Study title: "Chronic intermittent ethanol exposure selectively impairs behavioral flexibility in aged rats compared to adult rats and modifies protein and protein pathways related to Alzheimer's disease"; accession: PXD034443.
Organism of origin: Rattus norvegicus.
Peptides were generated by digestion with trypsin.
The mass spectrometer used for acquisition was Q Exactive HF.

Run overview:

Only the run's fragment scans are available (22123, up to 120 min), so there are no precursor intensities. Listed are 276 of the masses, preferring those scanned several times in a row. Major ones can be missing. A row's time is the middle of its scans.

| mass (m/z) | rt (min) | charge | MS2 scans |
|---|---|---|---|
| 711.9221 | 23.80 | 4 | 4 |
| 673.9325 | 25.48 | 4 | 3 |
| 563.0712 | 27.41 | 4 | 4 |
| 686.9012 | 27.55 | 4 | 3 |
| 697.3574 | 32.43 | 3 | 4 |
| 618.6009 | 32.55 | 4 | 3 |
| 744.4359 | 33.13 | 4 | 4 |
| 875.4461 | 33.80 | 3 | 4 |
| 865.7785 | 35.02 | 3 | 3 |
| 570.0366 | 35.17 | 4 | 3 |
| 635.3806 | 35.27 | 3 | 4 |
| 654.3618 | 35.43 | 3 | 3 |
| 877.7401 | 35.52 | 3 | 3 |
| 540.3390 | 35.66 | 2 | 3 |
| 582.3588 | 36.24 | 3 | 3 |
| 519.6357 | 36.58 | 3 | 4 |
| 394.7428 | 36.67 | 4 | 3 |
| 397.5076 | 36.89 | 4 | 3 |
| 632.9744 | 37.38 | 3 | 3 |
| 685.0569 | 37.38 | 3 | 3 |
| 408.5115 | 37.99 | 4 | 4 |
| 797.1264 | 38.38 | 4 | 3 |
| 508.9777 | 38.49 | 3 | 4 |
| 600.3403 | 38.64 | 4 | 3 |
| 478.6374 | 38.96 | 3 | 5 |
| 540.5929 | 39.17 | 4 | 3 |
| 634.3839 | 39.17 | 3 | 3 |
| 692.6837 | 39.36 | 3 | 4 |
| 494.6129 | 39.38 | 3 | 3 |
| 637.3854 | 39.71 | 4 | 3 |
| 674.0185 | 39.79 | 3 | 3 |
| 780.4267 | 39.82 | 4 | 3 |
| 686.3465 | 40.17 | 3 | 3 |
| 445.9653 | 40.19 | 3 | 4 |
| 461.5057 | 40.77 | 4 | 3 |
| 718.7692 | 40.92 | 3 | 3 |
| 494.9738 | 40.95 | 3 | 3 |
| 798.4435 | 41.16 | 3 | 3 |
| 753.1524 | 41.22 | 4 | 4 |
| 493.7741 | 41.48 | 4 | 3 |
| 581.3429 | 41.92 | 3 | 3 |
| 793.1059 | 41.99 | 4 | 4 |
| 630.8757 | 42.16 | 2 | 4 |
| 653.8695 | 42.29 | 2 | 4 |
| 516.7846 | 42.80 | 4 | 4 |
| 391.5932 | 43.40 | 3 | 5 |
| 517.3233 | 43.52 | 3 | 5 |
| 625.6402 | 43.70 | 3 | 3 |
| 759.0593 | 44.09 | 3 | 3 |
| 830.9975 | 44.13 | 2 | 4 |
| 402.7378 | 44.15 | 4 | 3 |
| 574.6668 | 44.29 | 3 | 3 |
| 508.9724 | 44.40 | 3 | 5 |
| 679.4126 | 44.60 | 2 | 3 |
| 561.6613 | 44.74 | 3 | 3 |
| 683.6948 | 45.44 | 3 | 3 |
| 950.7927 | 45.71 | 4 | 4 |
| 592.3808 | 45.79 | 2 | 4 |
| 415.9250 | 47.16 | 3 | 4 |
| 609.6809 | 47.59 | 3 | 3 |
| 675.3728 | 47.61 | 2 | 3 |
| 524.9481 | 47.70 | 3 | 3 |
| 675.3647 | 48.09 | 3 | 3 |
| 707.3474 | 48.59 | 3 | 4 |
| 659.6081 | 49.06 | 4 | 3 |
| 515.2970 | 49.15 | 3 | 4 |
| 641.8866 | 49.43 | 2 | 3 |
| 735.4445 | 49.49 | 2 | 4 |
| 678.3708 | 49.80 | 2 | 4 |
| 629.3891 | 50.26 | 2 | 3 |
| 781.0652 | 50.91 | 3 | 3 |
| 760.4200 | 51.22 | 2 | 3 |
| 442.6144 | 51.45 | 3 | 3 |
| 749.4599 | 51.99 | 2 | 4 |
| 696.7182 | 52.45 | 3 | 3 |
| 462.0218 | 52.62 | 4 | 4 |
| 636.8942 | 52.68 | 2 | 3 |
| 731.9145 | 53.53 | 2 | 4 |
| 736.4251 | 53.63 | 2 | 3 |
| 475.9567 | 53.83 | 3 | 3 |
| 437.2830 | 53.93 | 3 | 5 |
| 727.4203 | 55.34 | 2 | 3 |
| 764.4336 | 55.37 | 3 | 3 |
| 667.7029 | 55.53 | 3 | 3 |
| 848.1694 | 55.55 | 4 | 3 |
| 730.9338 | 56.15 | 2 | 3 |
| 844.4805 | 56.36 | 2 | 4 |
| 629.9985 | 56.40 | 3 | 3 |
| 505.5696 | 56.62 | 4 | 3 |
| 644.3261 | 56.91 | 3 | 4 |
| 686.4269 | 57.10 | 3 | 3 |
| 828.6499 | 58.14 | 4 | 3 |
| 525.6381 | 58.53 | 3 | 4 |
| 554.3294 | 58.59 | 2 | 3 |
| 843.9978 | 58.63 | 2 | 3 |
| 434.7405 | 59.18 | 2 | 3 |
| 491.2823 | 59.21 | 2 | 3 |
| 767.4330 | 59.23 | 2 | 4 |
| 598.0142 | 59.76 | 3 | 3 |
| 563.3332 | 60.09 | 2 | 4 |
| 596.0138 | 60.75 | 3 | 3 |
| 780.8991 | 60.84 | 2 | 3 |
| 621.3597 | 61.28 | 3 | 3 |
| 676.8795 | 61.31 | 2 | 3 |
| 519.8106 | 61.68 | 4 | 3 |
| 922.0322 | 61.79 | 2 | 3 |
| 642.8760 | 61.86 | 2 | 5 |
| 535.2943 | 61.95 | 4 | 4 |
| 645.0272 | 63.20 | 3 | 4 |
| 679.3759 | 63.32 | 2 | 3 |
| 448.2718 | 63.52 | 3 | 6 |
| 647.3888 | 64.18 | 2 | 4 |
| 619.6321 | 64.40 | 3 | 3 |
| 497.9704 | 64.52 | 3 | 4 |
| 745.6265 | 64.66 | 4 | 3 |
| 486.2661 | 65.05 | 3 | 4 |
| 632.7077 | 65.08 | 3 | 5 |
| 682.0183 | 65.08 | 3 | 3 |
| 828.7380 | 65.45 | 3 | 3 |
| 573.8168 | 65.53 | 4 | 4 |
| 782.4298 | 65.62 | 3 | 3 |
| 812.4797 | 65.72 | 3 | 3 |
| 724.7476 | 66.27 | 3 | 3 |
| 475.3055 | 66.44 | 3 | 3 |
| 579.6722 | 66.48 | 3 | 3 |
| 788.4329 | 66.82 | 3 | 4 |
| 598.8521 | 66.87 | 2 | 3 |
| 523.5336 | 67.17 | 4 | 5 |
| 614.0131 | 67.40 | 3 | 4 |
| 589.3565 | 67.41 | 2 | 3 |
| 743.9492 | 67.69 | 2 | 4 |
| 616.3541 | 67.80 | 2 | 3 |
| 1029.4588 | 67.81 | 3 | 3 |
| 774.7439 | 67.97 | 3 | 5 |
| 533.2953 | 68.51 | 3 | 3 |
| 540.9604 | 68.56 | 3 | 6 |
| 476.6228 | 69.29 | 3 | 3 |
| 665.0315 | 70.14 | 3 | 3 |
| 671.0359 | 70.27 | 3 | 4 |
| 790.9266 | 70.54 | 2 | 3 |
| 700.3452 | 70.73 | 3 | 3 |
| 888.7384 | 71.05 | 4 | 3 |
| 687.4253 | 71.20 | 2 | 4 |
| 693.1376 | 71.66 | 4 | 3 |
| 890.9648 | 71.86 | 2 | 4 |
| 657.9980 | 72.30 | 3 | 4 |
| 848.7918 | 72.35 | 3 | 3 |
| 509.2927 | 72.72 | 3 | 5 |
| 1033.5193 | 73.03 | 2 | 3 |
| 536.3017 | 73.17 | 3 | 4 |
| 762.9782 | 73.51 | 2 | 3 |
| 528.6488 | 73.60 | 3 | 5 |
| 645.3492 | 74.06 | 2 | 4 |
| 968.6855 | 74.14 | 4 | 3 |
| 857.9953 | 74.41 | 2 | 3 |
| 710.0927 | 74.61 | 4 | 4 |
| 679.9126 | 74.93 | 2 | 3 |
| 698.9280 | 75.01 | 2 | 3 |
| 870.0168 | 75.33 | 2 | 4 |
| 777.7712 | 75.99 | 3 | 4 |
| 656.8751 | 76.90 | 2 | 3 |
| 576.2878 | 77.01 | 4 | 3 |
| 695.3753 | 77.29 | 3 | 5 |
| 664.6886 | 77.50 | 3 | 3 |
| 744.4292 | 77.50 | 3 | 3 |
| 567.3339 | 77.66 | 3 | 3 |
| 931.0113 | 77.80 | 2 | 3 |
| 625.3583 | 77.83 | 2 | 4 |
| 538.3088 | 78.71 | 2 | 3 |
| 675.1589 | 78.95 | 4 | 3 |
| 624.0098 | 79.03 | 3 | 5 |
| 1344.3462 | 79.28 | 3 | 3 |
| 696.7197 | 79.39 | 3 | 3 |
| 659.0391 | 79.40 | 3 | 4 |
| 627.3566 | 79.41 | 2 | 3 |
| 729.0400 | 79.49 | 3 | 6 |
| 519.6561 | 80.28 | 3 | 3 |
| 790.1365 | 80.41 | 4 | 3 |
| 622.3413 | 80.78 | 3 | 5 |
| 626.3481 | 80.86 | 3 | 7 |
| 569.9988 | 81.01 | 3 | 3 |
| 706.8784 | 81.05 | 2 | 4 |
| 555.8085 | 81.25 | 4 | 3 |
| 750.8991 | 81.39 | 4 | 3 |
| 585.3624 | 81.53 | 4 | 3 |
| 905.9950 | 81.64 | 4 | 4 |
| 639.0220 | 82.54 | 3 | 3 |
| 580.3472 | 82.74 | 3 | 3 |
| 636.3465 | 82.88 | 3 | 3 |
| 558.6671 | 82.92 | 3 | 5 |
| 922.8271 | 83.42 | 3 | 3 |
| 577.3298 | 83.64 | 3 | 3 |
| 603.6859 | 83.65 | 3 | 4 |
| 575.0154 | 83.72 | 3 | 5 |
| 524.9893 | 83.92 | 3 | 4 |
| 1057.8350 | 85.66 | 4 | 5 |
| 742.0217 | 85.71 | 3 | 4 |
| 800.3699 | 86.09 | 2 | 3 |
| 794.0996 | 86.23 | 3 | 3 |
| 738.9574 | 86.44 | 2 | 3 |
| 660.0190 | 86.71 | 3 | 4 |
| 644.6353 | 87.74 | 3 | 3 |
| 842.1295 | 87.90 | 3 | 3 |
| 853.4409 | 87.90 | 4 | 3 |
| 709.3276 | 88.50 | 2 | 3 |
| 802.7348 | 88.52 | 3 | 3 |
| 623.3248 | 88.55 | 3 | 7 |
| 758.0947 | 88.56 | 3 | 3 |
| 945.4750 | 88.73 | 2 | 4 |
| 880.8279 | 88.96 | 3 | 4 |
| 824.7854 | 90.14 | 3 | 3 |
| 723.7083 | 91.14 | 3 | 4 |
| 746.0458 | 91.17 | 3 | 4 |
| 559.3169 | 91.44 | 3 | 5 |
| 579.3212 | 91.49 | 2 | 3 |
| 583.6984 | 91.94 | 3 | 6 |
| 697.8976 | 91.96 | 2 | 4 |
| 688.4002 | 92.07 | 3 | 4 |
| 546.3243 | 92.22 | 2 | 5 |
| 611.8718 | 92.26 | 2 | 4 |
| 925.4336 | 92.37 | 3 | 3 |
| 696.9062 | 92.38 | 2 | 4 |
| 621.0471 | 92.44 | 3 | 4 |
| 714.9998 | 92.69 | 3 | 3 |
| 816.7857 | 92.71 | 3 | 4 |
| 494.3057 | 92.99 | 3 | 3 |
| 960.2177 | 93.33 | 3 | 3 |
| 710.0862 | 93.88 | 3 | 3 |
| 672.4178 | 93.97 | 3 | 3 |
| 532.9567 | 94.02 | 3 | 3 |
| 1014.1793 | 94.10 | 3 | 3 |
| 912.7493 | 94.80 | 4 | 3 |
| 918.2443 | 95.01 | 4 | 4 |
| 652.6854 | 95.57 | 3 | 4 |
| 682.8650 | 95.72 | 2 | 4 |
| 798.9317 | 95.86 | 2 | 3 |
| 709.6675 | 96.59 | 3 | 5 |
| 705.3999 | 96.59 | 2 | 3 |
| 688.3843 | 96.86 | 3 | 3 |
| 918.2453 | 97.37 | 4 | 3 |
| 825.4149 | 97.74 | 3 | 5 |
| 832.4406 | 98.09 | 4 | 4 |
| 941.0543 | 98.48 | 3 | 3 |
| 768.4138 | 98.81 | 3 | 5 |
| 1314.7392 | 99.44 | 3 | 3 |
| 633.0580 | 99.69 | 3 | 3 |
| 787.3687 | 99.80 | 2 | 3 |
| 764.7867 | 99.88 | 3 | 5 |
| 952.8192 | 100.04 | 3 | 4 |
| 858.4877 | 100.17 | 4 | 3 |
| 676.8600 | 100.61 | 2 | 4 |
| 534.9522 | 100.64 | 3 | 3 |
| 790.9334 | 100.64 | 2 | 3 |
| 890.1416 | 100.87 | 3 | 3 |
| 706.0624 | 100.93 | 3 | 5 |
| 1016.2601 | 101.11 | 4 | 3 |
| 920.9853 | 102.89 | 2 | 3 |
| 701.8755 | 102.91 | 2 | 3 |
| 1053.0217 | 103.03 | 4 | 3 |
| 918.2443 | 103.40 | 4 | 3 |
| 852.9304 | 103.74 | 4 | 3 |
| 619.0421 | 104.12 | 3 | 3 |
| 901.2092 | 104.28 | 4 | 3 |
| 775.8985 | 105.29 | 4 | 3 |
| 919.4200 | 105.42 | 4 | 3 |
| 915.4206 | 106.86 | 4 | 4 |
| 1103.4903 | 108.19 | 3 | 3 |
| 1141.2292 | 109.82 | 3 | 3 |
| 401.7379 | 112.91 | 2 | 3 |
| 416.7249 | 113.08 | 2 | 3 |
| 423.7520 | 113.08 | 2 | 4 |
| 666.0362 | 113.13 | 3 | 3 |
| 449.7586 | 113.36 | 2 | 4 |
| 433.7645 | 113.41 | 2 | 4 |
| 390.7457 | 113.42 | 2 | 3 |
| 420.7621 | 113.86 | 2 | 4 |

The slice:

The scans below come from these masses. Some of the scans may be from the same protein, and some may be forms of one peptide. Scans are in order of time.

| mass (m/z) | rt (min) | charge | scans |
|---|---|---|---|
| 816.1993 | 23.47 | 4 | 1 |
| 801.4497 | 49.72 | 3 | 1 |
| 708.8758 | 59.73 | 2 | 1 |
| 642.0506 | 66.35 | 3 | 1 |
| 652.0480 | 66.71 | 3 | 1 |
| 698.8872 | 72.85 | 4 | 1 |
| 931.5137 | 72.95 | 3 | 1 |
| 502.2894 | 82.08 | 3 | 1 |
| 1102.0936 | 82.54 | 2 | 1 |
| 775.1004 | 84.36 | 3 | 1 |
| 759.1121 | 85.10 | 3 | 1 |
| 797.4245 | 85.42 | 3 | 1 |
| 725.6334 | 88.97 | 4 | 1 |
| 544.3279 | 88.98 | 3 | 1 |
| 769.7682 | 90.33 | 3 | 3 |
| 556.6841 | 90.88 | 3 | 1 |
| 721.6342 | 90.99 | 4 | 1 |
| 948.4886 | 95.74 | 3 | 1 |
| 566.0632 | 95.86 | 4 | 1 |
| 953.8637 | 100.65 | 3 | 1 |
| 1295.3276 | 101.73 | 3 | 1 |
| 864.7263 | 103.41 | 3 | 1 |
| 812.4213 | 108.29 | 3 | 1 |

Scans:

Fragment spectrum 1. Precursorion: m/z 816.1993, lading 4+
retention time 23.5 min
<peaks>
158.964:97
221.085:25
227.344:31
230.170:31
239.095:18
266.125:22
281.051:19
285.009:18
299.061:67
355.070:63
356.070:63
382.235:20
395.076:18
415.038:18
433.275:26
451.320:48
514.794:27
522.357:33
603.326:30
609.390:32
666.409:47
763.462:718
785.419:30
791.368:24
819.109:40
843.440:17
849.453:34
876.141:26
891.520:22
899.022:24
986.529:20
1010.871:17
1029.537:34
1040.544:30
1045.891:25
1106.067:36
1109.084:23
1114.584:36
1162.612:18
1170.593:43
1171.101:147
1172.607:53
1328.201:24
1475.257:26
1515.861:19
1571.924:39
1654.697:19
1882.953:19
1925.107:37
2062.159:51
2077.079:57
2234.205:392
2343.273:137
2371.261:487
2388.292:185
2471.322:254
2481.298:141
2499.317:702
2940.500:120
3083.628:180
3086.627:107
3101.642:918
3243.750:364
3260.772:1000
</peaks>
Possible identities:
1. [TMTpro]-QQRPPGGNK[TMTpro]PQQHGDHQPGSAK[TMTpro] (confidence 99%)
Annotation: y5 (763.46); b17 (2499.32); b16 (2371.26); b15 (2234.21); a17 (2471.32); b17-H2O (2481.30); a16 (2343.27); b13 (2062.16); y1 (451.32); y4 (666.41); b9 (1571.92); b12 (1925.11); y2 (522.36); y3 (609.39); y7++ (514.79); b1 (433.28); b11++ (899.02); b15-NH3++ (1109.08); y6 (891.52); y5++ (382.24)

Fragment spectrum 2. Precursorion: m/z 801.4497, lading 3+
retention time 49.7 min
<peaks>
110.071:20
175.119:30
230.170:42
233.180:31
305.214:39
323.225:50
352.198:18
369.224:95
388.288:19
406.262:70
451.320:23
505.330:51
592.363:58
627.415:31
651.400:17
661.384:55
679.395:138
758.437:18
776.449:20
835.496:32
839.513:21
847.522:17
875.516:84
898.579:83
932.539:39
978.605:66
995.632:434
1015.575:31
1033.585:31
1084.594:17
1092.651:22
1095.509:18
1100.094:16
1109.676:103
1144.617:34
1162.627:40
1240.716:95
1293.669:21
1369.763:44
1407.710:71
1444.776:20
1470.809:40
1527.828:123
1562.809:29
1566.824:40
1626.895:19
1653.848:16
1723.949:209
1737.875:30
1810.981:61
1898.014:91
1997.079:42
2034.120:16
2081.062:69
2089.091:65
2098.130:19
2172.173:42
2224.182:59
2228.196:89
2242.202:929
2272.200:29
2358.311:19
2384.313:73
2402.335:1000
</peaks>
Possible identities:
1. [TMTpro]-TVSSPVGTEMNPPK[TMTpro]PPR (confidence 99%)
Annotation: prec (2402.34); y6 (995.63); y13 (1723.95); b4 (679.40); y11 (1527.83); y7 (1109.68); y3 (369.22); y8 (1240.72); y15 (1898.01); b6 (875.52); y5 (898.58); b11 (1407.71); b1 (406.26); y6-NH3 (978.61); y14 (1810.98); b3 (592.36); b4-H2O (661.38); b2 (505.33); y9 (1369.76); y16 (1997.08); b9 (1162.63); y10 (1470.81); b7 (932.54); whole tag (305.21); b9-H2O (1144.62); b8 (1033.59); int(PPK[TMTpro]) (627.42); b8-H2O (1015.58); y1 (175.12); y7-NH3 (1092.65); b10 (1293.67); b5 (776.45); y12 (1626.90); y3-NH3 (352.20); b5-H2O (758.44); a4 (651.40); a6 (847.52); b14 (2034.12)

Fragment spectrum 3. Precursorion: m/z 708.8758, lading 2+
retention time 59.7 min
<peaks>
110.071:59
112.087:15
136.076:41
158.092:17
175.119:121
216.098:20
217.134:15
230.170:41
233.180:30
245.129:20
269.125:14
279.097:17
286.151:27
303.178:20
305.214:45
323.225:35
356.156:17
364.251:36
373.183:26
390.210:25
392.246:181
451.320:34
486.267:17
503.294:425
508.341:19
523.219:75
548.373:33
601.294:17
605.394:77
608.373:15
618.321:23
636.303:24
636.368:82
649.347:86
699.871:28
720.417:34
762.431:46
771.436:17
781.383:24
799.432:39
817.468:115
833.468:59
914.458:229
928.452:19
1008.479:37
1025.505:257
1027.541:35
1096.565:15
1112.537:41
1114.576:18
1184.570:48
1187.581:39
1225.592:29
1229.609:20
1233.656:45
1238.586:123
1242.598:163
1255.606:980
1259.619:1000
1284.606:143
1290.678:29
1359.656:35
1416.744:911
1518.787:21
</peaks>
Possible identities:
1. [TMTpro]-SPFYDLSQR (confidence 99%)
Annotation: prec (1416.74); y4 (503.29); y8 (1025.51); b5 (914.46); b1 (392.25); y1 (175.12); b3 (636.37); int(PFYD) (523.22); whole tag (305.21); imm(Y) (136.08); b4 (799.43); y8-NH3 (1008.48); a1 (364.25); b6 (1027.54); prec-H2O++ (699.87); y2-NH3 (286.15); y3-NH3 (373.18); y3 (390.21); y6 (781.38); int(PFYDL) (636.30); y5 (618.32); y2 (303.18); y7 (928.45); b7 (1114.58); y1-NH3 (158.09); a4 (771.44); y4-NH3 (486.27); y5-NH3 (601.29); imm(R-NH3) (112.09); b7-H2O (1096.57); a3 (608.37)

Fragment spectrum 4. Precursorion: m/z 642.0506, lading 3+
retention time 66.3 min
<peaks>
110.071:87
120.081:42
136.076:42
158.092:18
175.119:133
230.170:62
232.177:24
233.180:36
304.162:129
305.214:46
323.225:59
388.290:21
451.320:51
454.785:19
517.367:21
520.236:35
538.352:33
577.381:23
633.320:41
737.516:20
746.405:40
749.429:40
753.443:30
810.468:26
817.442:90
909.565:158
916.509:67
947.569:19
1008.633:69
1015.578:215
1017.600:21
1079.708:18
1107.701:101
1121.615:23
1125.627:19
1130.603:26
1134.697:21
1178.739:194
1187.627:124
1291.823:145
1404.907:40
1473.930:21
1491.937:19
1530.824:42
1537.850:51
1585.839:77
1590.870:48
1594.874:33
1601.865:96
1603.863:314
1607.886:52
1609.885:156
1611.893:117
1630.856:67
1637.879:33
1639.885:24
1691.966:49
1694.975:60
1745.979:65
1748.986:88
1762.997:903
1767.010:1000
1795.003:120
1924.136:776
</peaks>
Possible identities:
1. [TMTpro]-K[TMTpro]GDVVALLSEER (confidence 99%)
Annotation: prec (1924.14); y9 (1015.58); b6 (1178.74); b3 (909.57); b7 (1291.82); y1 (175.12); y2 (304.16); y11 (1187.63); b5 (1107.70); y7 (817.44); b4 (1008.63); y8 (916.51); whole tag (305.21); y5 (633.32); y6 (746.41); b8 (1404.91); y4 (520.24); y10 (1130.60); b9-H2O (1473.93); b1 (737.52); b9 (1491.94); y1-NH3 (158.09); a5 (1079.71)

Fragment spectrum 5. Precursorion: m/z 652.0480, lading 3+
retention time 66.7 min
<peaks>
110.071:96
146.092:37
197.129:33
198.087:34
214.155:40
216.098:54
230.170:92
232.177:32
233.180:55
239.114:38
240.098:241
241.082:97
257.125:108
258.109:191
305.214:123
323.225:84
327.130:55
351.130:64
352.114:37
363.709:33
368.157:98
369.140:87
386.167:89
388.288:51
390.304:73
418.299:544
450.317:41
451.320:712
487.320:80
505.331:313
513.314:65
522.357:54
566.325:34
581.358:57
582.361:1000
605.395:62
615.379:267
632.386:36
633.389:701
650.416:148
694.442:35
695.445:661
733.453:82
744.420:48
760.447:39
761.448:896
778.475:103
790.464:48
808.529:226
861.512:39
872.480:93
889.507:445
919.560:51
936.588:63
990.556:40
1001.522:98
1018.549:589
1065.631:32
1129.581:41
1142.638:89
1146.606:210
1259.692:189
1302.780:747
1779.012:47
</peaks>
Possible identities:
1. [TMTpro]-ISQQQEQLLMK[TMTpro] (confidence 99%)
Annotation: y2 (582.36); b4 (761.45); y1 (451.32); b3 (633.39); y3 (695.45); b6 (1018.55); b1 (418.30); b5 (889.51); b2 (505.33); b3-H2O (615.38); int(QE-H2O) (240.10); y4 (808.53); b7 (1146.61); int(QE) (258.11); b8 (1259.69); whole tag (305.21); int(QQ) (257.13); int(QQE-H2O) (368.16); b6-NH3 (1001.52); b5-NH3 (872.48); int(QQE) (386.17); a4 (733.45); b2-H2O (487.32); a1 (390.30); y5 (936.59); a3 (605.40); int(SQ) (216.10); y5-NH3 (919.56); b4-NH3 (744.42); b7-NH3 (1129.58); a6 (990.56); a5 (861.51); int(SQ-H2O) (198.09); y6 (1065.63)

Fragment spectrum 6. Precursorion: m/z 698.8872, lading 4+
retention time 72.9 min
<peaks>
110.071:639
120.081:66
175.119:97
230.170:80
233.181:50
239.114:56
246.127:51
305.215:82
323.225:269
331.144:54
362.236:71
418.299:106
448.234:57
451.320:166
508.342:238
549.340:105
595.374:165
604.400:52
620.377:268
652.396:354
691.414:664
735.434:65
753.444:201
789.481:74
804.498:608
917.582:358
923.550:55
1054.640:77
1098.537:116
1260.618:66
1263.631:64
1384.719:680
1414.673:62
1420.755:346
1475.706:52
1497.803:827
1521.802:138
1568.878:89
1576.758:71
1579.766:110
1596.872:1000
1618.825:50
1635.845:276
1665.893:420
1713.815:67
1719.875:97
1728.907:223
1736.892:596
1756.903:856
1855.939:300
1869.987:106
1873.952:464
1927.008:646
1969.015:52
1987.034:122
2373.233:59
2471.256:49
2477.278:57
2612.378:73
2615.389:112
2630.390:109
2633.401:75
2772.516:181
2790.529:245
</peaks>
Possible identities:
1. [TMTpro]-GPPPARPEYDLVC[Carbamidomethyl]IGLTGSGK[TMTpro] (confidence 99%)
Annotation: b12 (1596.87); b13 (1756.90); b11 (1497.80); b10 (1384.72); b15 (1927.01); y4 (652.40); y2 (508.34); a13 (1728.91); y5 (753.44); y1 (451.32); y3 (595.37); b14 (1869.99); a12 (1568.88); whole tag (305.22); b1 (362.24); y5-H2O (735.43); y7 (923.55); int(C[Carbamidomethyl]IG) (331.14)

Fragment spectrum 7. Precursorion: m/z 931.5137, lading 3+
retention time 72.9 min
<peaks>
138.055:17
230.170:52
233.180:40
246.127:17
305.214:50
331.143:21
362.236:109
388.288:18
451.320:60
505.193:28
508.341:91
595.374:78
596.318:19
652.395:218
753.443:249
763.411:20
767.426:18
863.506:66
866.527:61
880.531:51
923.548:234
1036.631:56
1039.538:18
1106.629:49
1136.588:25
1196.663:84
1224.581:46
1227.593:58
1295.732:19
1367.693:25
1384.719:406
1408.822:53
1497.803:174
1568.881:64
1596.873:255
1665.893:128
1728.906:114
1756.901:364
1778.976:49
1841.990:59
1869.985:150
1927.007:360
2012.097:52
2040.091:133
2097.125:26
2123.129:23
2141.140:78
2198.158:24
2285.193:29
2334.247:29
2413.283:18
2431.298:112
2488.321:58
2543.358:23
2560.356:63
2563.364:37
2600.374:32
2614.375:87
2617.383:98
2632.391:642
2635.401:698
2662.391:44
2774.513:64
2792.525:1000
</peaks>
Same neutral mass as scan 6, at another charge and at about the same time. The peaks in common include that scan's b14, b15, y1, y2, y3, y4, y5 and y7.
Possible identities:
1. [TMTpro]-GPPPARPEYDLVC[Carbamidomethyl]IGLTGSGK[TMTpro] (confidence 99%)
Annotation: prec (2792.53); b10 (1384.72); b13 (1756.90); b15 (1927.01); b12 (1596.87); y5 (753.44); y7 (923.55); y4 (652.40); b11 (1497.80); b14 (1869.99); b16 (2040.09); a13 (1728.91); y20 (2431.30); b1 (362.24); y2 (508.34); y9 (1196.66); y3 (595.37); b17 (2141.14); b6-NH3 (863.51); a12 (1568.88); y6 (866.53); y1 (451.32); a14 (1841.99); y8 (1036.63); y11 (1408.82); a16 (2012.10); b6 (880.53); whole tag (305.21); b8 (1106.63); y19 (2334.25); b19 (2285.19); int(PEYD) (505.19); b10-NH3 (1367.69); b18 (2198.16); b17-H2O (2123.13); int(C[Carbamidomethyl]IG) (331.14); y10 (1295.73); y20-H2O (2413.28)

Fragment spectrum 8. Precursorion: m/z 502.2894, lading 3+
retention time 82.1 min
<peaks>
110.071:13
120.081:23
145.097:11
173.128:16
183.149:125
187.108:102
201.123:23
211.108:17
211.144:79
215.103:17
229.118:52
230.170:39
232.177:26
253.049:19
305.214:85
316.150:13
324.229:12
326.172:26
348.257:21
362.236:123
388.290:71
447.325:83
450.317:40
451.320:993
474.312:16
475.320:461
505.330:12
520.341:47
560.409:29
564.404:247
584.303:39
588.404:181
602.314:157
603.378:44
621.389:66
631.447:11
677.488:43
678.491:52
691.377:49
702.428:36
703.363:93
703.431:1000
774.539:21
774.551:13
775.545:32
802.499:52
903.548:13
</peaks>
Possible identities:
1. [TMTpro]-GLLDVTC[Trioxidation]K[TMTpro] (confidence 90%)
Annotation: b4 (703.43); y1 (451.32); b2 (475.32); b3 (588.40); y2 (602.31); b1 (362.24); int(DV-CO) (187.11); y3 (703.36); whole tag (305.21); a2 (447.33); b5 (802.50); int(LD) (229.12); y2-H2O (584.30); a3 (560.41); int(VT) (201.12); int(TC[Trioxidation]) (253.05); int(DV) (215.10); int(VT-CO) (173.13); int(DVT) (316.15); b6 (903.55)

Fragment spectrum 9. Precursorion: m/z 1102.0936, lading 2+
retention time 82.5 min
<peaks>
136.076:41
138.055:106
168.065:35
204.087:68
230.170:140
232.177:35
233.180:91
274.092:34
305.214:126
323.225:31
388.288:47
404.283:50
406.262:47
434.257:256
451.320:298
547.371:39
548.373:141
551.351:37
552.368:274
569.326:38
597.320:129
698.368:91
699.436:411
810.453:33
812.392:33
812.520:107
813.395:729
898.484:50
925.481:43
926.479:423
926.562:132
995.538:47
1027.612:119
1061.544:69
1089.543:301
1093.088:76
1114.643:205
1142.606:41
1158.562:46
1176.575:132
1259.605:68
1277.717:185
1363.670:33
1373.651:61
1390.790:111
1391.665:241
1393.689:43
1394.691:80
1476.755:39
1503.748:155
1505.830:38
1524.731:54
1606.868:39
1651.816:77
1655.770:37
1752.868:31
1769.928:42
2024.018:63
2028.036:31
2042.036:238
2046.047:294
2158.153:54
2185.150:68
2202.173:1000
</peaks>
Possible identities:
1. [TMTpro]-EYTDIYSTNIFTK[TMTpro] (confidence 99%)
Annotation: b4 (813.40); b5 (926.48); y3 (699.44); b6 (1089.54); y1 (451.32); y2 (552.37); b1 (434.26); b9 (1391.67); y7 (1114.64); y8 (1277.72); y5 (926.56); b7 (1176.58); b2 (597.32); whole tag (305.21); y6 (1027.61); y9 (1390.79); y4 (812.52); b3 (698.37); b11 (1651.82); prec-H2O++ (1093.09); a6 (1061.54); b8-H2O (1259.61); b9-H2O (1373.65); a5 (898.48); a1 (406.26); b7-H2O (1158.56); y12 (1769.93); imm(Y) (136.08); y11 (1606.87); y10 (1505.83); a2 (569.33); a9 (1363.67); b12 (1752.87)

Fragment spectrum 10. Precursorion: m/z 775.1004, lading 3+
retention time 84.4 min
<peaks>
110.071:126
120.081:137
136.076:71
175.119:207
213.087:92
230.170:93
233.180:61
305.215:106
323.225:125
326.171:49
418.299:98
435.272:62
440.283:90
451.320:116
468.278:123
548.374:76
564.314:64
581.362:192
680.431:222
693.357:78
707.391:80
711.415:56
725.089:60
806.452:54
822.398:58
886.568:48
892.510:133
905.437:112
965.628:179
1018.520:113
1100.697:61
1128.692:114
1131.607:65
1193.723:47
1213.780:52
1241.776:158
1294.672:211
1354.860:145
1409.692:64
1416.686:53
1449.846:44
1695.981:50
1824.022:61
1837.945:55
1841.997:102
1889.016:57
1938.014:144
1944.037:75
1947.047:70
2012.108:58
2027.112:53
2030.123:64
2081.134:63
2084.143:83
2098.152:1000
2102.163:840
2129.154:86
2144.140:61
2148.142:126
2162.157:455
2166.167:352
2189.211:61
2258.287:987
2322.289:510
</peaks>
Possible identities:
1. [TMTpro]-IK[TMTpro]DYLLM[Oxidation]EEEFIR (confidence 99%)
Annotation: y10-CH4SO (1294.67); y1 (175.12); b3 (965.63); b5 (1241.78); b6 (1354.86); imm(F) (120.08); b4 (1128.69); y8-CH4SO (1018.52); y7-CH4SO (905.44); whole tag (305.22); y12-CH4SO (1842.00); b1 (418.30); y5 (693.36); imm(Y) (136.08); y9-CH4SO (1131.61); y11-CH4SO (1409.69); y4 (564.31); y3 (435.27); a4 (1100.70); y6 (822.40); b10 (1889.02); a5 (1213.78); b9-CH4SO (1695.98)

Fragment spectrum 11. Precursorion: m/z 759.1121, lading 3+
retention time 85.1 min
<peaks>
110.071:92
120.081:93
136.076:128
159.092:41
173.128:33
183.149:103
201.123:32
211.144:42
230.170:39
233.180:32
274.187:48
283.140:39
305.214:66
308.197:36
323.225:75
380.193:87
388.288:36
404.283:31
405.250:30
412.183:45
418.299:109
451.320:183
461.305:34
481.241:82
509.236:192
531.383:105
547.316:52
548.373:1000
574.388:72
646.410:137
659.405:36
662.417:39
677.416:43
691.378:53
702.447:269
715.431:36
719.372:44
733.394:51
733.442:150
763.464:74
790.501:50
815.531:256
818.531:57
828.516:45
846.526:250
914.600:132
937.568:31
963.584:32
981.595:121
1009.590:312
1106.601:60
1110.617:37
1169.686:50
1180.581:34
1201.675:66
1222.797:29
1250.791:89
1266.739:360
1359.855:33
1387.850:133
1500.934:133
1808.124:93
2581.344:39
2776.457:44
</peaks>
Possible identities:
1. [TMTpro]-LIN[Deamidated]SLYPPGQEPIPK[TMTpro] (confidence 98%)
Annotation: y2 (548.37); y9 (1266.74); b6 (1009.59); b5 (846.53); int(PPGQE) (509.24); y1 (451.32); b4 (733.44); b3 (646.41); imm(Y) (136.08); a6 (981.60); b1 (418.30); b2 (531.38); int(PI-CO) (183.15); int(PPGQ) (380.19); whole tag (305.21); a5 (818.53); y8 (1169.69); int(PGQE) (412.18); b5-H2O (828.52); int(PI) (211.14); int(PGQ) (283.14); int(PIP) (308.20); b4-H2O (715.43); int(SL-CO) (173.13); int(SL) (201.12)

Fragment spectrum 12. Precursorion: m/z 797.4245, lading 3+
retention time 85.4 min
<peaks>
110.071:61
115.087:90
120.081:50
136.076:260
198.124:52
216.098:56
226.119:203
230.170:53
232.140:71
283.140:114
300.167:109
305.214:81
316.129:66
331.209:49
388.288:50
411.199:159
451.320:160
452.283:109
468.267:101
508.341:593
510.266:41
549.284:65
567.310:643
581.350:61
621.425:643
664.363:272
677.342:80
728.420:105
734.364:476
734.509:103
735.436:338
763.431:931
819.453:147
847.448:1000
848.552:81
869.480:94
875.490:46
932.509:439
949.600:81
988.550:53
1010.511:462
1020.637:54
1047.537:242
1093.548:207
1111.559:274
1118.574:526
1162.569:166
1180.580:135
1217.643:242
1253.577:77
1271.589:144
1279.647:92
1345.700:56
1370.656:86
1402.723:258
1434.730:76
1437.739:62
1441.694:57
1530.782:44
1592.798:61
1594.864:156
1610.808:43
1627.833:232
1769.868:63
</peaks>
Possible identities:
1. [TMTpro]-FDPVPQGQVADGFFLHVGR (confidence 99%)
Annotation: b4 (763.43); b2 (567.31); y10 (1118.57); y8 (932.51); a4 (735.44); b3 (664.36); y13 (1402.72); y11 (1217.64); y9 (1047.54); y15 (1627.83); int(PQGQ) (411.20); int(PQG) (283.14); b1 (452.28); y6 (728.42); y4 (468.27); whole tag (305.21); y2 (232.14); imm(H) (110.07); y5 (581.35); y12 (1345.70); b6 (988.55); imm(F) (120.08); y3 (331.21); y7 (875.49); y14 (1530.78); y15-NH3 (1610.81); int(PQGQV) (510.27)
Looks chimeric with: [TMTpro]-EDQGIYTC[Carbamidomethyl]VATNILGK[TMTpro] (3+, m/z 797.43): y1 (451.32); y2 (508.34); b2 (549.28); y3 (621.43); b3 (677.34); b4 (734.36); y4 (734.51); b5 (847.45); y5 (848.55); y6 (949.60); b6 (1010.51); y7 (1020.64); b7 (1111.56); b8 (1271.59); b9 (1370.66); b10 (1441.69); b13 (1769.87)

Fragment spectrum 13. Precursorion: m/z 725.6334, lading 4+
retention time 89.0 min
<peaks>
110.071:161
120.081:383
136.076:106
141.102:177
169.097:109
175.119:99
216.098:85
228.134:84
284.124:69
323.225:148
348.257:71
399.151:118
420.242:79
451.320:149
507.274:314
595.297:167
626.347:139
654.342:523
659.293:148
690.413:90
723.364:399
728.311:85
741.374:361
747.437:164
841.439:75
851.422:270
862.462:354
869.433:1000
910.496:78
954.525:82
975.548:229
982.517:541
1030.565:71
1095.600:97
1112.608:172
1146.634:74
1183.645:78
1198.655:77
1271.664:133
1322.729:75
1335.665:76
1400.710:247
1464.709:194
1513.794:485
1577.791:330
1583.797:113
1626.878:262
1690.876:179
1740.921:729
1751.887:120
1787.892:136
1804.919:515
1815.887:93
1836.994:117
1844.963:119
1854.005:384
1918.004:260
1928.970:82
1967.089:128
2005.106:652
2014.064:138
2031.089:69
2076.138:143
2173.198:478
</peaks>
Possible identities:
1. [TMTpro]-DSFSQLINLLEEK[TMTpro]DHEAM[Oxidation]R (confidence 99%)
Annotation: b5 (869.43); y12-CH4SO (1740.92); b6 (982.52); b3 (654.34); y12 (1804.92); y10-CH4SO (1513.79); b4-H2O (723.36); y13-CH4SO (1854.01); imm(F) (120.08); b4 (741.37); y10 (1577.79); b2 (507.27); b5-H2O (851.42); y11-CH4SO (1626.88); y13 (1918.00); y9-CH4SO (1400.71); y9 (1464.71); y11 (1690.88); b14-NH3++ (1112.61); y7-NH3++ (595.30); imm(H) (110.07); y5 (659.29); a3 (626.35); y14-NH3 (2014.06); y12-NH3 (1787.89); y8-CH4SO (1271.66); y14-CH4SO (1967.09); y1 (175.12); b7 (1095.60); int(SQ) (216.10); int(IN) (228.13); a6 (954.53); b1 (420.24); y8 (1335.67); b9 (1322.73); a5 (841.44); y14 (2031.09)

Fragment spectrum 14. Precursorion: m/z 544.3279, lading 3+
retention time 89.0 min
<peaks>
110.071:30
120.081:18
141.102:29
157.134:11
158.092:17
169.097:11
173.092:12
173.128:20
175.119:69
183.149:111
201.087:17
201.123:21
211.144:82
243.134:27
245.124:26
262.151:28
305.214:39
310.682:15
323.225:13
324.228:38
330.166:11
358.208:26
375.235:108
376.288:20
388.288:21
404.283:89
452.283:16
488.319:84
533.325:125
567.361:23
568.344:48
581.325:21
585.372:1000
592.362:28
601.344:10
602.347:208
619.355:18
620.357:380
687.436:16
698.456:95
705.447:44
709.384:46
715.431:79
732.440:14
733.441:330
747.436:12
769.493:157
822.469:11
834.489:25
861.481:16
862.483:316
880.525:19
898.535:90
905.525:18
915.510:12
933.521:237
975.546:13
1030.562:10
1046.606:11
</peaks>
Possible identities:
1. [TMTpro]-VESLEALPILSR (confidence 99%)
Annotation: y5 (585.37); b3 (620.36); b4 (733.44); b5 (862.48); b6 (933.52); b3-H2O (602.35); y7 (769.49); b2 (533.33); int(LP-CO) (183.15); y3 (375.24); y6 (698.46); y8 (898.54); b1 (404.28); y4 (488.32); int(LP) (211.14); b4-H2O (715.43); y1 (175.12); y5-NH3 (568.34); a4 (705.45); whole tag (305.21); int(LPI) (324.23); y2 (262.15); a3 (592.36); int(LE) (243.13); y3-NH3 (358.21); y2-NH3 (245.12); a5 (834.49); y5-H2O (567.36); int(SL) (201.12); int(SL-CO) (173.13); a1 (376.29); y8-H2O (880.53); a6 (905.53); y1-NH3 (158.09); int(EA) (201.09); int(EA-CO) (173.09); b6-H2O (915.51); b7 (1046.61); int(ESL) (330.17)

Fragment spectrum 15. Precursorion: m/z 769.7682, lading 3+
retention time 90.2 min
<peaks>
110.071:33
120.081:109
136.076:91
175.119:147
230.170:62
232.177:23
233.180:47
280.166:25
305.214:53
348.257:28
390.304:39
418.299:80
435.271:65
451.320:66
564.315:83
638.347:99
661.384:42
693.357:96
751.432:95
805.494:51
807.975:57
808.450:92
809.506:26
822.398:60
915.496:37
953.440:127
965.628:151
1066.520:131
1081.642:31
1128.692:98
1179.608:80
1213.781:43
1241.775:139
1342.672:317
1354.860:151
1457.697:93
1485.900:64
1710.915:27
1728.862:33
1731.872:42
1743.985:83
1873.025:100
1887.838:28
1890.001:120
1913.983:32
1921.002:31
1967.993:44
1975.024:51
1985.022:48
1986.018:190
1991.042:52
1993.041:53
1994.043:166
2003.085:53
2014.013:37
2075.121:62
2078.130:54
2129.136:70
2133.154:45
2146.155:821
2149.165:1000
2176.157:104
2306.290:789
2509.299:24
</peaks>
Compared with scan 10, this peptide measures about 16.00 Da lighter. Shared peaks include scan 10's b4, b5, b6, y1, y3, y4, y5 and y6. Moved by the same mass: scan 10's b10 to 1873.03.
Possible identities:
1. [TMTpro]-IK[TMTpro]DYLLMEEEFIR (confidence 99%)
Annotation: y10 (1342.67); b3 (965.63); b6 (1354.86); y1 (175.12); b5 (1241.78); y8 (1066.52); y7 (953.44); y12 (1890.00); imm(F) (120.08); b10 (1873.03); b4 (1128.69); y5 (693.36); y11 (1457.70); imm(Y) (136.08); y4 (564.32); b9 (1743.99); b1 (418.30); y9 (1179.61); y3 (435.27); b7 (1485.90); y6 (822.40); b8++ (807.98); whole tag (305.21); b11-NH3 (2003.09); a5 (1213.78); a1 (390.30)

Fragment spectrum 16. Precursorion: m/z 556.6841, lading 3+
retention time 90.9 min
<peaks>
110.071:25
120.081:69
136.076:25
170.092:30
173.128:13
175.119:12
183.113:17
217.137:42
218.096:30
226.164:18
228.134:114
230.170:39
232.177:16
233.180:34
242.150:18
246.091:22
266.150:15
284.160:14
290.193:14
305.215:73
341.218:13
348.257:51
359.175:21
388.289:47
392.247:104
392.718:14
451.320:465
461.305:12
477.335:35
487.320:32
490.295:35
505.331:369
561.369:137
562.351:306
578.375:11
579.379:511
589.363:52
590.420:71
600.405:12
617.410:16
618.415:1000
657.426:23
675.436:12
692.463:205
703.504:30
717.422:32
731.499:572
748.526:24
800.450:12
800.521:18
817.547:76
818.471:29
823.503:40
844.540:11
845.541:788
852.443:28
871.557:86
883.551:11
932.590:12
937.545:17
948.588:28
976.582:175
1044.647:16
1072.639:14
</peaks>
Possible identities:
1. [TMTpro]-SLLLNMLQK[TMTpro] (confidence 99%)
Annotation: b3 (618.42); b5 (845.54); b4 (731.50); y2 (579.38); y1 (451.32); b2 (505.33); y2-NH3 (562.35); y3 (692.46); b6 (976.58); y2-H2O (561.37); int(LN) (228.13); b1 (392.25); a5 (817.55); whole tag (305.22); a3 (590.42); y4 (823.50); a2 (477.34); b2-H2O (487.32); int(NM-CO) (218.10); a4 (703.50); a6 (948.59); int(NM) (246.09); int(LNM) (359.18); y1++ (226.16); int(LQ) (242.15); y5 (937.55); y2++ (290.19); b7-NH3 (1072.64); int(LLN) (341.22); b3-H2O (600.41); y3-NH3 (675.44)

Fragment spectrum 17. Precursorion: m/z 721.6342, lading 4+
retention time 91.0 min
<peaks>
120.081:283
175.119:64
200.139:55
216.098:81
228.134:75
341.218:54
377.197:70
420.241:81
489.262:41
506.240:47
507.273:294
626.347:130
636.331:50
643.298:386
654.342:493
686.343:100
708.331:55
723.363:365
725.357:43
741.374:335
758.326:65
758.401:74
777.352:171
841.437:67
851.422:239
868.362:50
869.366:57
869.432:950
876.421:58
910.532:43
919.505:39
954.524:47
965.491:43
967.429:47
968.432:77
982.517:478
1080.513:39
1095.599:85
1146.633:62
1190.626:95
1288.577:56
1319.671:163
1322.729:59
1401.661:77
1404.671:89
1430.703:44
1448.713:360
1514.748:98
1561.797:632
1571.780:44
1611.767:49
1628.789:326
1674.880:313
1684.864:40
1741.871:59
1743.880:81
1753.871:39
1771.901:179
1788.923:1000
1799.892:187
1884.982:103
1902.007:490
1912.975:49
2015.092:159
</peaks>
Relative to scan 13, this peptide measures about 16.00 Da lighter. Recurring here: scan 13's b2, b3, b4, b5, b6, b7, b9 and y1. Shifted by that mass: that scan's y5 to 643.30, y8 to 1319.67, y9 to 1448.71, y10 to 1561.80, y11 to 1674.88.
Possible identities:
1. [TMTpro]-DSFSQLINLLEEK[TMTpro]DHEAMR (confidence 99%)
Annotation: y12 (1788.92); b5 (869.43); y10 (1561.80); b3 (654.34); y13 (1902.01); b6 (982.52); y5 (643.30); b4-H2O (723.36); y9 (1448.71); b4 (741.37); y11 (1674.88); b2 (507.27); imm(F) (120.08); b5-H2O (851.42); y12-NH3 (1771.90); y8 (1319.67); y14 (2015.09); a3 (626.35); y13-NH3 (1884.98); y7 (1190.63); b7 (1095.60); int(SQ) (216.10); b1 (420.24); int(IN) (228.13); y3 (377.20); a5 (841.44); y6 (758.33); y1 (175.12); b9 (1322.73); int(IN-CO) (200.14); int(LIN) (341.22); b3-H2O (636.33); y4 (506.24); a6 (954.52); y9-H2O (1430.70); b6-NH3 (965.49); b2-H2O (489.26)

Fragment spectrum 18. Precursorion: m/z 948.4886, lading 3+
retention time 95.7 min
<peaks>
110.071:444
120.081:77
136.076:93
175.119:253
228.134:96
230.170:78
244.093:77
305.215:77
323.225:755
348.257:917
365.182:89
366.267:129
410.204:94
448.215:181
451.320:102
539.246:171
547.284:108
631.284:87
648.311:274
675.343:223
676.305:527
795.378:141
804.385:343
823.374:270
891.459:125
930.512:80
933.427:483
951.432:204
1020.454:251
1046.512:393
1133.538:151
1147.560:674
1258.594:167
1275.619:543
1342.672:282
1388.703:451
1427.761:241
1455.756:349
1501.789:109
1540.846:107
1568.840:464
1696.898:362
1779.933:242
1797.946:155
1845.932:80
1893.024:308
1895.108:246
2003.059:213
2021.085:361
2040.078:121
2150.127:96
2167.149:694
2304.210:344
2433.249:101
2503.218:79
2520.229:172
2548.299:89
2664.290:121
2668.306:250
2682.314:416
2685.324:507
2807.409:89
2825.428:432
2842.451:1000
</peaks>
Possible identities:
1. [TMTpro]-QALN[Ammonia-loss]EHFQSILQTLEEQVSGER (confidence 35%)
2. [TMTpro]-Q[Ammonia-loss]ALNEHFQSILQTLEEQVSGER (confidence 20%)
3. [TMTpro]-QALNEHFQ[Ammonia-loss]SILQTLEEQVSGER (confidence 15%)
4. anything else (confidence 30%)
The fragments leave the site open.
Annotation for the leading candidate: y10 (1147.56); y11 (1275.62); y8 (933.43); b11 (1568.84); y12 (1388.70); imm(H) (110.07); y9 (1046.51); b12 (1696.90); b10 (1455.76); y7 (804.39); b14-H2O (1893.02); b9 (1342.67); y1 (175.12); b13-H2O (1779.93); a10 (1427.76); y6 (675.34); y4 (448.22); y11-NH3 (1258.59); b13 (1797.95); b15 (2040.08); y13 (1501.79); y5 (547.28); a11 (1540.85); y16-H2O (1845.93); whole tag (305.22); imm(F) (120.08)

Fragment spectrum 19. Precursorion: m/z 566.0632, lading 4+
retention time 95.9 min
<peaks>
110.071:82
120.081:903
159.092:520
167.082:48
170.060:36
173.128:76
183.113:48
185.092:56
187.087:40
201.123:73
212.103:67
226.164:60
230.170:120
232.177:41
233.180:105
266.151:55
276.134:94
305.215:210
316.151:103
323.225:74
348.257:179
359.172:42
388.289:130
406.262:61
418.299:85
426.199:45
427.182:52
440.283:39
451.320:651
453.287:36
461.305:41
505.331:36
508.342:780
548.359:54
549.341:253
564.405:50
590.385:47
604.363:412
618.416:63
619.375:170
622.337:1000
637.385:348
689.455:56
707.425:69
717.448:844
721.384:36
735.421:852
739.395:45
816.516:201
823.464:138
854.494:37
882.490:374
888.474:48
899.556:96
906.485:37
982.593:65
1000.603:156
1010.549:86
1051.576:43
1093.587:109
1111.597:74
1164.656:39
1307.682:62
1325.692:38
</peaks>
Possible identities:
1. [TMTpro]-TTDIFQTVDLWEGK[TMTpro] (confidence 99%)
Annotation: b3 (622.34); imm(F) (120.08); b4 (735.42); y2 (508.34); y1 (451.32); imm(W) (159.09); b5 (882.49); y3 (637.39); whole tag (305.22); y3-H2O (619.38); y4 (823.46); b7-H2O (1093.59); int(TVD) (316.15); int(FQ) (276.13); b6 (1010.55); int(TV-CO) (173.13); b7 (1111.60); int(TV) (201.12); a4 (707.43); b9-H2O (1307.68); b1 (406.26); y1++ (226.16); int(TV-H2O) (183.11); y6 (1051.58); b9 (1325.69); a5 (854.49)

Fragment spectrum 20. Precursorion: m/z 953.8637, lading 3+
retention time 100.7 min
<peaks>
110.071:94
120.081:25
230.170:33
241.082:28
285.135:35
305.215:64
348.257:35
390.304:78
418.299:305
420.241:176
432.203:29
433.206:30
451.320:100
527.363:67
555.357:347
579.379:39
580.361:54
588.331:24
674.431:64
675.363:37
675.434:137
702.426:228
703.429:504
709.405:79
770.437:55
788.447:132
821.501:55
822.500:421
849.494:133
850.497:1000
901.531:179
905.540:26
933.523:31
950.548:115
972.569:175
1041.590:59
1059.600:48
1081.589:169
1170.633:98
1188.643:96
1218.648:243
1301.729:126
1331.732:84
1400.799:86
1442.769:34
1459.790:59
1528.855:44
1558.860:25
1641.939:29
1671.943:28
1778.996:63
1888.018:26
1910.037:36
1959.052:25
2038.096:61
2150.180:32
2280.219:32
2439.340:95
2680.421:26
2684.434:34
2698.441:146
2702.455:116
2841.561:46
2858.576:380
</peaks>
Possible identities:
1. [TMTpro]-DPASLLASELVQLHMQLEEK[TMTpro] (confidence 99%)
Annotation: y7 (1218.65); b6 (901.53); b1 (420.24); b7 (972.57); y6 (1081.59); b5 (788.45); b10 (1301.73); y5 (950.55); y1 (451.32); b9-H2O (1170.63); b9 (1188.64); imm(H) (110.07); b11 (1400.80); y8 (1331.73); y3 (709.41); whole tag (305.22); b14 (1779.00); b16 (2038.10); y9 (1459.79); b8-H2O (1041.59); b5-H2O (770.44); y2 (580.36); b8 (1059.60); b12 (1528.86); b4 (675.36); b15 (1910.04); y9-NH3 (1442.77); b18 (2280.22); y5-NH3 (933.52); b13 (1641.94); y11 (1671.94); y13 (1888.02); y14 (1959.05); y10 (1558.86); b3 (588.33)

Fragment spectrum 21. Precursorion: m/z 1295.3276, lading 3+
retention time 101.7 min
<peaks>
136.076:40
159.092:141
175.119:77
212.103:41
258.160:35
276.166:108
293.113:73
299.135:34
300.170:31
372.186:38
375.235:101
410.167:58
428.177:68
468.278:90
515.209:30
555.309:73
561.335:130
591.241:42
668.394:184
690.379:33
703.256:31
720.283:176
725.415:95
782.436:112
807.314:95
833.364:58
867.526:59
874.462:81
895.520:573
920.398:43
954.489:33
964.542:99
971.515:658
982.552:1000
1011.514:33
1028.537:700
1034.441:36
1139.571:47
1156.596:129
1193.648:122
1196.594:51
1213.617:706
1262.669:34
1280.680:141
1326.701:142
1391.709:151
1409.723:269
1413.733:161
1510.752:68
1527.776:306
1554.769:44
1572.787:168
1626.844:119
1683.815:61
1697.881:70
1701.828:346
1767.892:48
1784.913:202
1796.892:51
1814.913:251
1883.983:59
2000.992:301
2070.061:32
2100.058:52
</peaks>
Possible identities:
1. [TMTpro]-YSIGGLSPNSEYEIWVSAVNSIGQGPPSESVVTR (confidence 99%)
Annotation: b7 (982.55); y12 (1213.62); y10 (1028.54); y9 (971.52); b6 (895.52); b13 (1701.83); y15 (1527.78); b15 (2000.99); b11 (1409.72); b14 (1814.91); y18 (1784.91); b3 (668.39); int(PNSEYE) (720.28); b12 (1572.79); y14 (1413.73); b11-H2O (1391.71); y13 (1326.70); b10 (1280.68); imm(W) (159.09); y5 (561.34); y11 (1156.60); b9 (1193.65); y16 (1626.84); b5 (782.44); y2 (276.17); y3 (375.24); b7-H2O (964.54); b4 (725.42); b1 (468.28); y8 (874.46); y1 (175.12); b2 (555.31); int(EY) (293.11); y17 (1697.88); int(PNSE) (428.18); y15-NH3 (1510.75); b13-H2O (1683.82); a6 (867.53); y19 (1883.98); b16 (2100.06); b14-H2O (1796.89); y12-NH3 (1196.59); y18-NH3 (1767.89); y11-NH3 (1139.57); b12-H2O (1554.77); int(PNSEY) (591.24); int(PN) (212.10); imm(Y) (136.08); int(SAVN) (372.19); int(SPN) (299.14); b10-H2O (1262.67); y10-NH3 (1011.51); y6 (690.38); y9-NH3 (954.49); y20 (2070.06); int(IW) (300.17)

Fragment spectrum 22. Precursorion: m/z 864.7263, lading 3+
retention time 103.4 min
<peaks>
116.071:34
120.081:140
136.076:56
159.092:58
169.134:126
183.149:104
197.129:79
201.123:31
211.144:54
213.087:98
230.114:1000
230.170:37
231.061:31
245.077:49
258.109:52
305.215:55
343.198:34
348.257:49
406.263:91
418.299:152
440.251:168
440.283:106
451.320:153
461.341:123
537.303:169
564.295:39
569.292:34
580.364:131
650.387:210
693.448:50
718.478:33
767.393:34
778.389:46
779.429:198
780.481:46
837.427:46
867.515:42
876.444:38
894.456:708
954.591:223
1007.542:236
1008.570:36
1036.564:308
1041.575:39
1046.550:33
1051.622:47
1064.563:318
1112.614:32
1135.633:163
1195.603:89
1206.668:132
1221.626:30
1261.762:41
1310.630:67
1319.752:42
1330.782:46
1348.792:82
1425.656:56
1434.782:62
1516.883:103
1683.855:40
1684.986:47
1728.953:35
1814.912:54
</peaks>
Possible identities:
1. [TMTpro]-TMLEDLGMDDEGDDDPVPLPN (confidence 99%)
Annotation: y2 (230.11); b5 (894.46); b7 (1064.56); a7 (1036.56); b6 (1007.54); b3 (650.39); b4 (779.43); b2 (537.30); y4 (440.25); int(PV-CO) (169.13); int(PL-CO) (183.15); y2-NH3 (213.09); b1 (406.26); b8 (1195.60); int(PV) (197.13); b9 (1310.63); b10 (1425.66); whole tag (305.22); int(PL) (211.14); int(ED) (245.08); b5-H2O (876.44); y3 (343.20); b7-H2O (1046.55); int(DD) (231.06)

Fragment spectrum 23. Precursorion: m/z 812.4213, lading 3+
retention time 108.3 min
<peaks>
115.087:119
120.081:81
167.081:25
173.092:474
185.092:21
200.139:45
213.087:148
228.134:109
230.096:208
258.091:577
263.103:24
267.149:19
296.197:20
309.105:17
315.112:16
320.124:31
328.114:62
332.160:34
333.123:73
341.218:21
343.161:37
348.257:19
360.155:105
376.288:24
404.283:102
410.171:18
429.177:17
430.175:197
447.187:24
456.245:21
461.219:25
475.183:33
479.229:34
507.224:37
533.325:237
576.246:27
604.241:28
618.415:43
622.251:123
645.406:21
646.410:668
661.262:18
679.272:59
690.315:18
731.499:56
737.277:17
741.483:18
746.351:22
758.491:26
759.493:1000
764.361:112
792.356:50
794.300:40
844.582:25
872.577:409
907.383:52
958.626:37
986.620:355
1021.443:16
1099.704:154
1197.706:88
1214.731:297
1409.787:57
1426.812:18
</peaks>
Possible identities:
1. [TMTpro]-VELLLNIDPDFFDGLPC[Carbamidomethyl]PG (confidence 99%)
Annotation: b4 (759.49); b3 (646.41); int(PC[Carbamidomethyl]) (258.09); y2 (173.09); b5 (872.58); b6 (986.62); b8 (1214.73); b2 (533.33); int(PC[Carbamidomethyl]-CO) (230.10); y4 (430.18); b7 (1099.70); int(DP) (213.09); int(PDFFD) (622.25); int(LN) (228.13); int(PDF) (360.16); b1 (404.28); b8-NH3 (1197.71); imm(F) (120.08); y3 (333.12); int(DPD) (328.11); int(PDFFDG) (679.27); b10-NH3 (1409.79); a4 (731.50); int(LN-CO) (200.14); a3 (618.42); int(PDFF) (507.22); int(NID) (343.16); a6 (958.63); int(DPDF) (475.18); int(FDG) (320.12); a5 (844.58); a1 (376.29); int(DF) (263.10); int(LLN) (341.22); int(DP-CO) (185.09); int(LNID) (456.25); b4-H2O (741.48); int(DFF) (410.17); b10 (1426.81); y3-H2O (315.11)

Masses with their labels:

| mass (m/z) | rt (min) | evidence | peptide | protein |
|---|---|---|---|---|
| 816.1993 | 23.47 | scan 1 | [TMTpro]-QQRPPGGNK[TMTpro]PQQHGDHQPGSAK[TMTpro] | Ctif |
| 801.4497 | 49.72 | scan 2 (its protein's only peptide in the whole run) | [TMTpro]-TVSSPVGTEMNPPK[TMTpro]PPR | Cobll1 (rests on one peptide) |
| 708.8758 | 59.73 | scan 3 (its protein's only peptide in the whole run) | [TMTpro]-SPFYDLSQR | Kcnj3 (rests on one peptide) |
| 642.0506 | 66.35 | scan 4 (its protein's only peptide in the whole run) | [TMTpro]-K[TMTpro]GDVVALLSEER | Sh3bp4 (rests on one peptide) |
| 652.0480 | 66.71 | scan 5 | [TMTpro]-ISQQQEQLLMK[TMTpro] | Camsap1 |
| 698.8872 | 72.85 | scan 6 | [TMTpro]-GPPPARPEYDLVC[Carbamidomethyl]IGLTGSGK[TMTpro] | Arl15 |
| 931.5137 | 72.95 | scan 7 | [TMTpro]-GPPPARPEYDLVC[Carbamidomethyl]IGLTGSGK[TMTpro] | Arl15 |
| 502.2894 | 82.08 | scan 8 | [TMTpro]-GLLDVTC[Trioxidation]K[TMTpro] | Skp1 |
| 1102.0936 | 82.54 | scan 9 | [TMTpro]-EYTDIYSTNIFTK[TMTpro] | Arsb |
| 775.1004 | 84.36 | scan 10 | [TMTpro]-IK[TMTpro]DYLLM[Oxidation]EEEFIR | Psmc1 |
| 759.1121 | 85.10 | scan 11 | [TMTpro]-LIN[Deamidated]SLYPPGQEPIPK[TMTpro] | Tagln3 |
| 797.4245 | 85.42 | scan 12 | [TMTpro]-FDPVPQGQVADGFFLHVGR | Camsap1 |
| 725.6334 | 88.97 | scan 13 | [TMTpro]-DSFSQLINLLEEK[TMTpro]DHEAM[Oxidation]R | Arl15 |
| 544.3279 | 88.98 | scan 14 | [TMTpro]-VESLEALPILSR | Camsap1 |
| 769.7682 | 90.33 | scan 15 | [TMTpro]-IK[TMTpro]DYLLMEEEFIR | Psmc1 |
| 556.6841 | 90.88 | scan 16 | [TMTpro]-SLLLNMLQK[TMTpro] | Ctif |
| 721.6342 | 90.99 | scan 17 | [TMTpro]-DSFSQLINLLEEK[TMTpro]DHEAMR | Arl15 |
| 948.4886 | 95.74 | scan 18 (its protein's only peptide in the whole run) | [TMTpro]-QALN[Ammonia-loss]EHFQSILQTLEEQVSGER (only a guess) | Aplp1, if the peptide is right (rests on one peptide) |
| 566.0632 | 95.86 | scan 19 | [TMTpro]-TTDIFQTVDLWEGK[TMTpro] | Tagln3 (or a close relative) |
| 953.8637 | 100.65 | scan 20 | [TMTpro]-DPASLLASELVQLHMQLEEK[TMTpro] | Camsap1 |
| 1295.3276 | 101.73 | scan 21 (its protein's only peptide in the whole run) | [TMTpro]-YSIGGLSPNSEYEIWVSAVNSIGQGPPSESVVTR | Ptprs (rests on one peptide) |
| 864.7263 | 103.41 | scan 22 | [TMTpro]-TMLEDLGMDDEGDDDPVPLPN | Skp1 |
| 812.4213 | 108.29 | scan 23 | [TMTpro]-VELLLNIDPDFFDGLPC[Carbamidomethyl]PG | Arsb |

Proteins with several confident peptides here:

- Scans 1 and 16: 2 peptides of Cap binding complex dependent translation initiation factor (Ctif, D3ZD47). These scans cover residues 197-218 and 475-483 of its 623 residues.
- Scans 5, 12, 14 and 20: 4 peptides of Calmodulin-regulated spectrin-associated protein 1 (Camsap1, D3Z8E6). These scans cover residues 707-725, 886-905, 1051-1061 and 1427-1438 of its 1604 residues.
- Scans 6, 7, 13 and 17: 2 peptides of ADP-ribosylation factor like GTPase 15 (Arl15, A0ABK0LJG8). These scans cover residues 78-98 and 238-256 of its 257 residues.
- Scans 8 and 22: 2 peptides of S-phase kinase-associated protein 1 (Skp1, Q6PEC4). These scans cover residues 29-49 and 114-121 of its 163 residues.
- Scans 9 and 23: 2 peptides of Arylsulfatase B (Arsb, P50430). These scans cover residues 200-212 and 384-402 of its 528 residues.
- Scans 11 and 19: 2 peptides of Transgelin-3 (Tagln3, P37805). These scans cover residues 65-79 and 107-120 of its 199 residues. 1 of the peptides could also come from a close relative.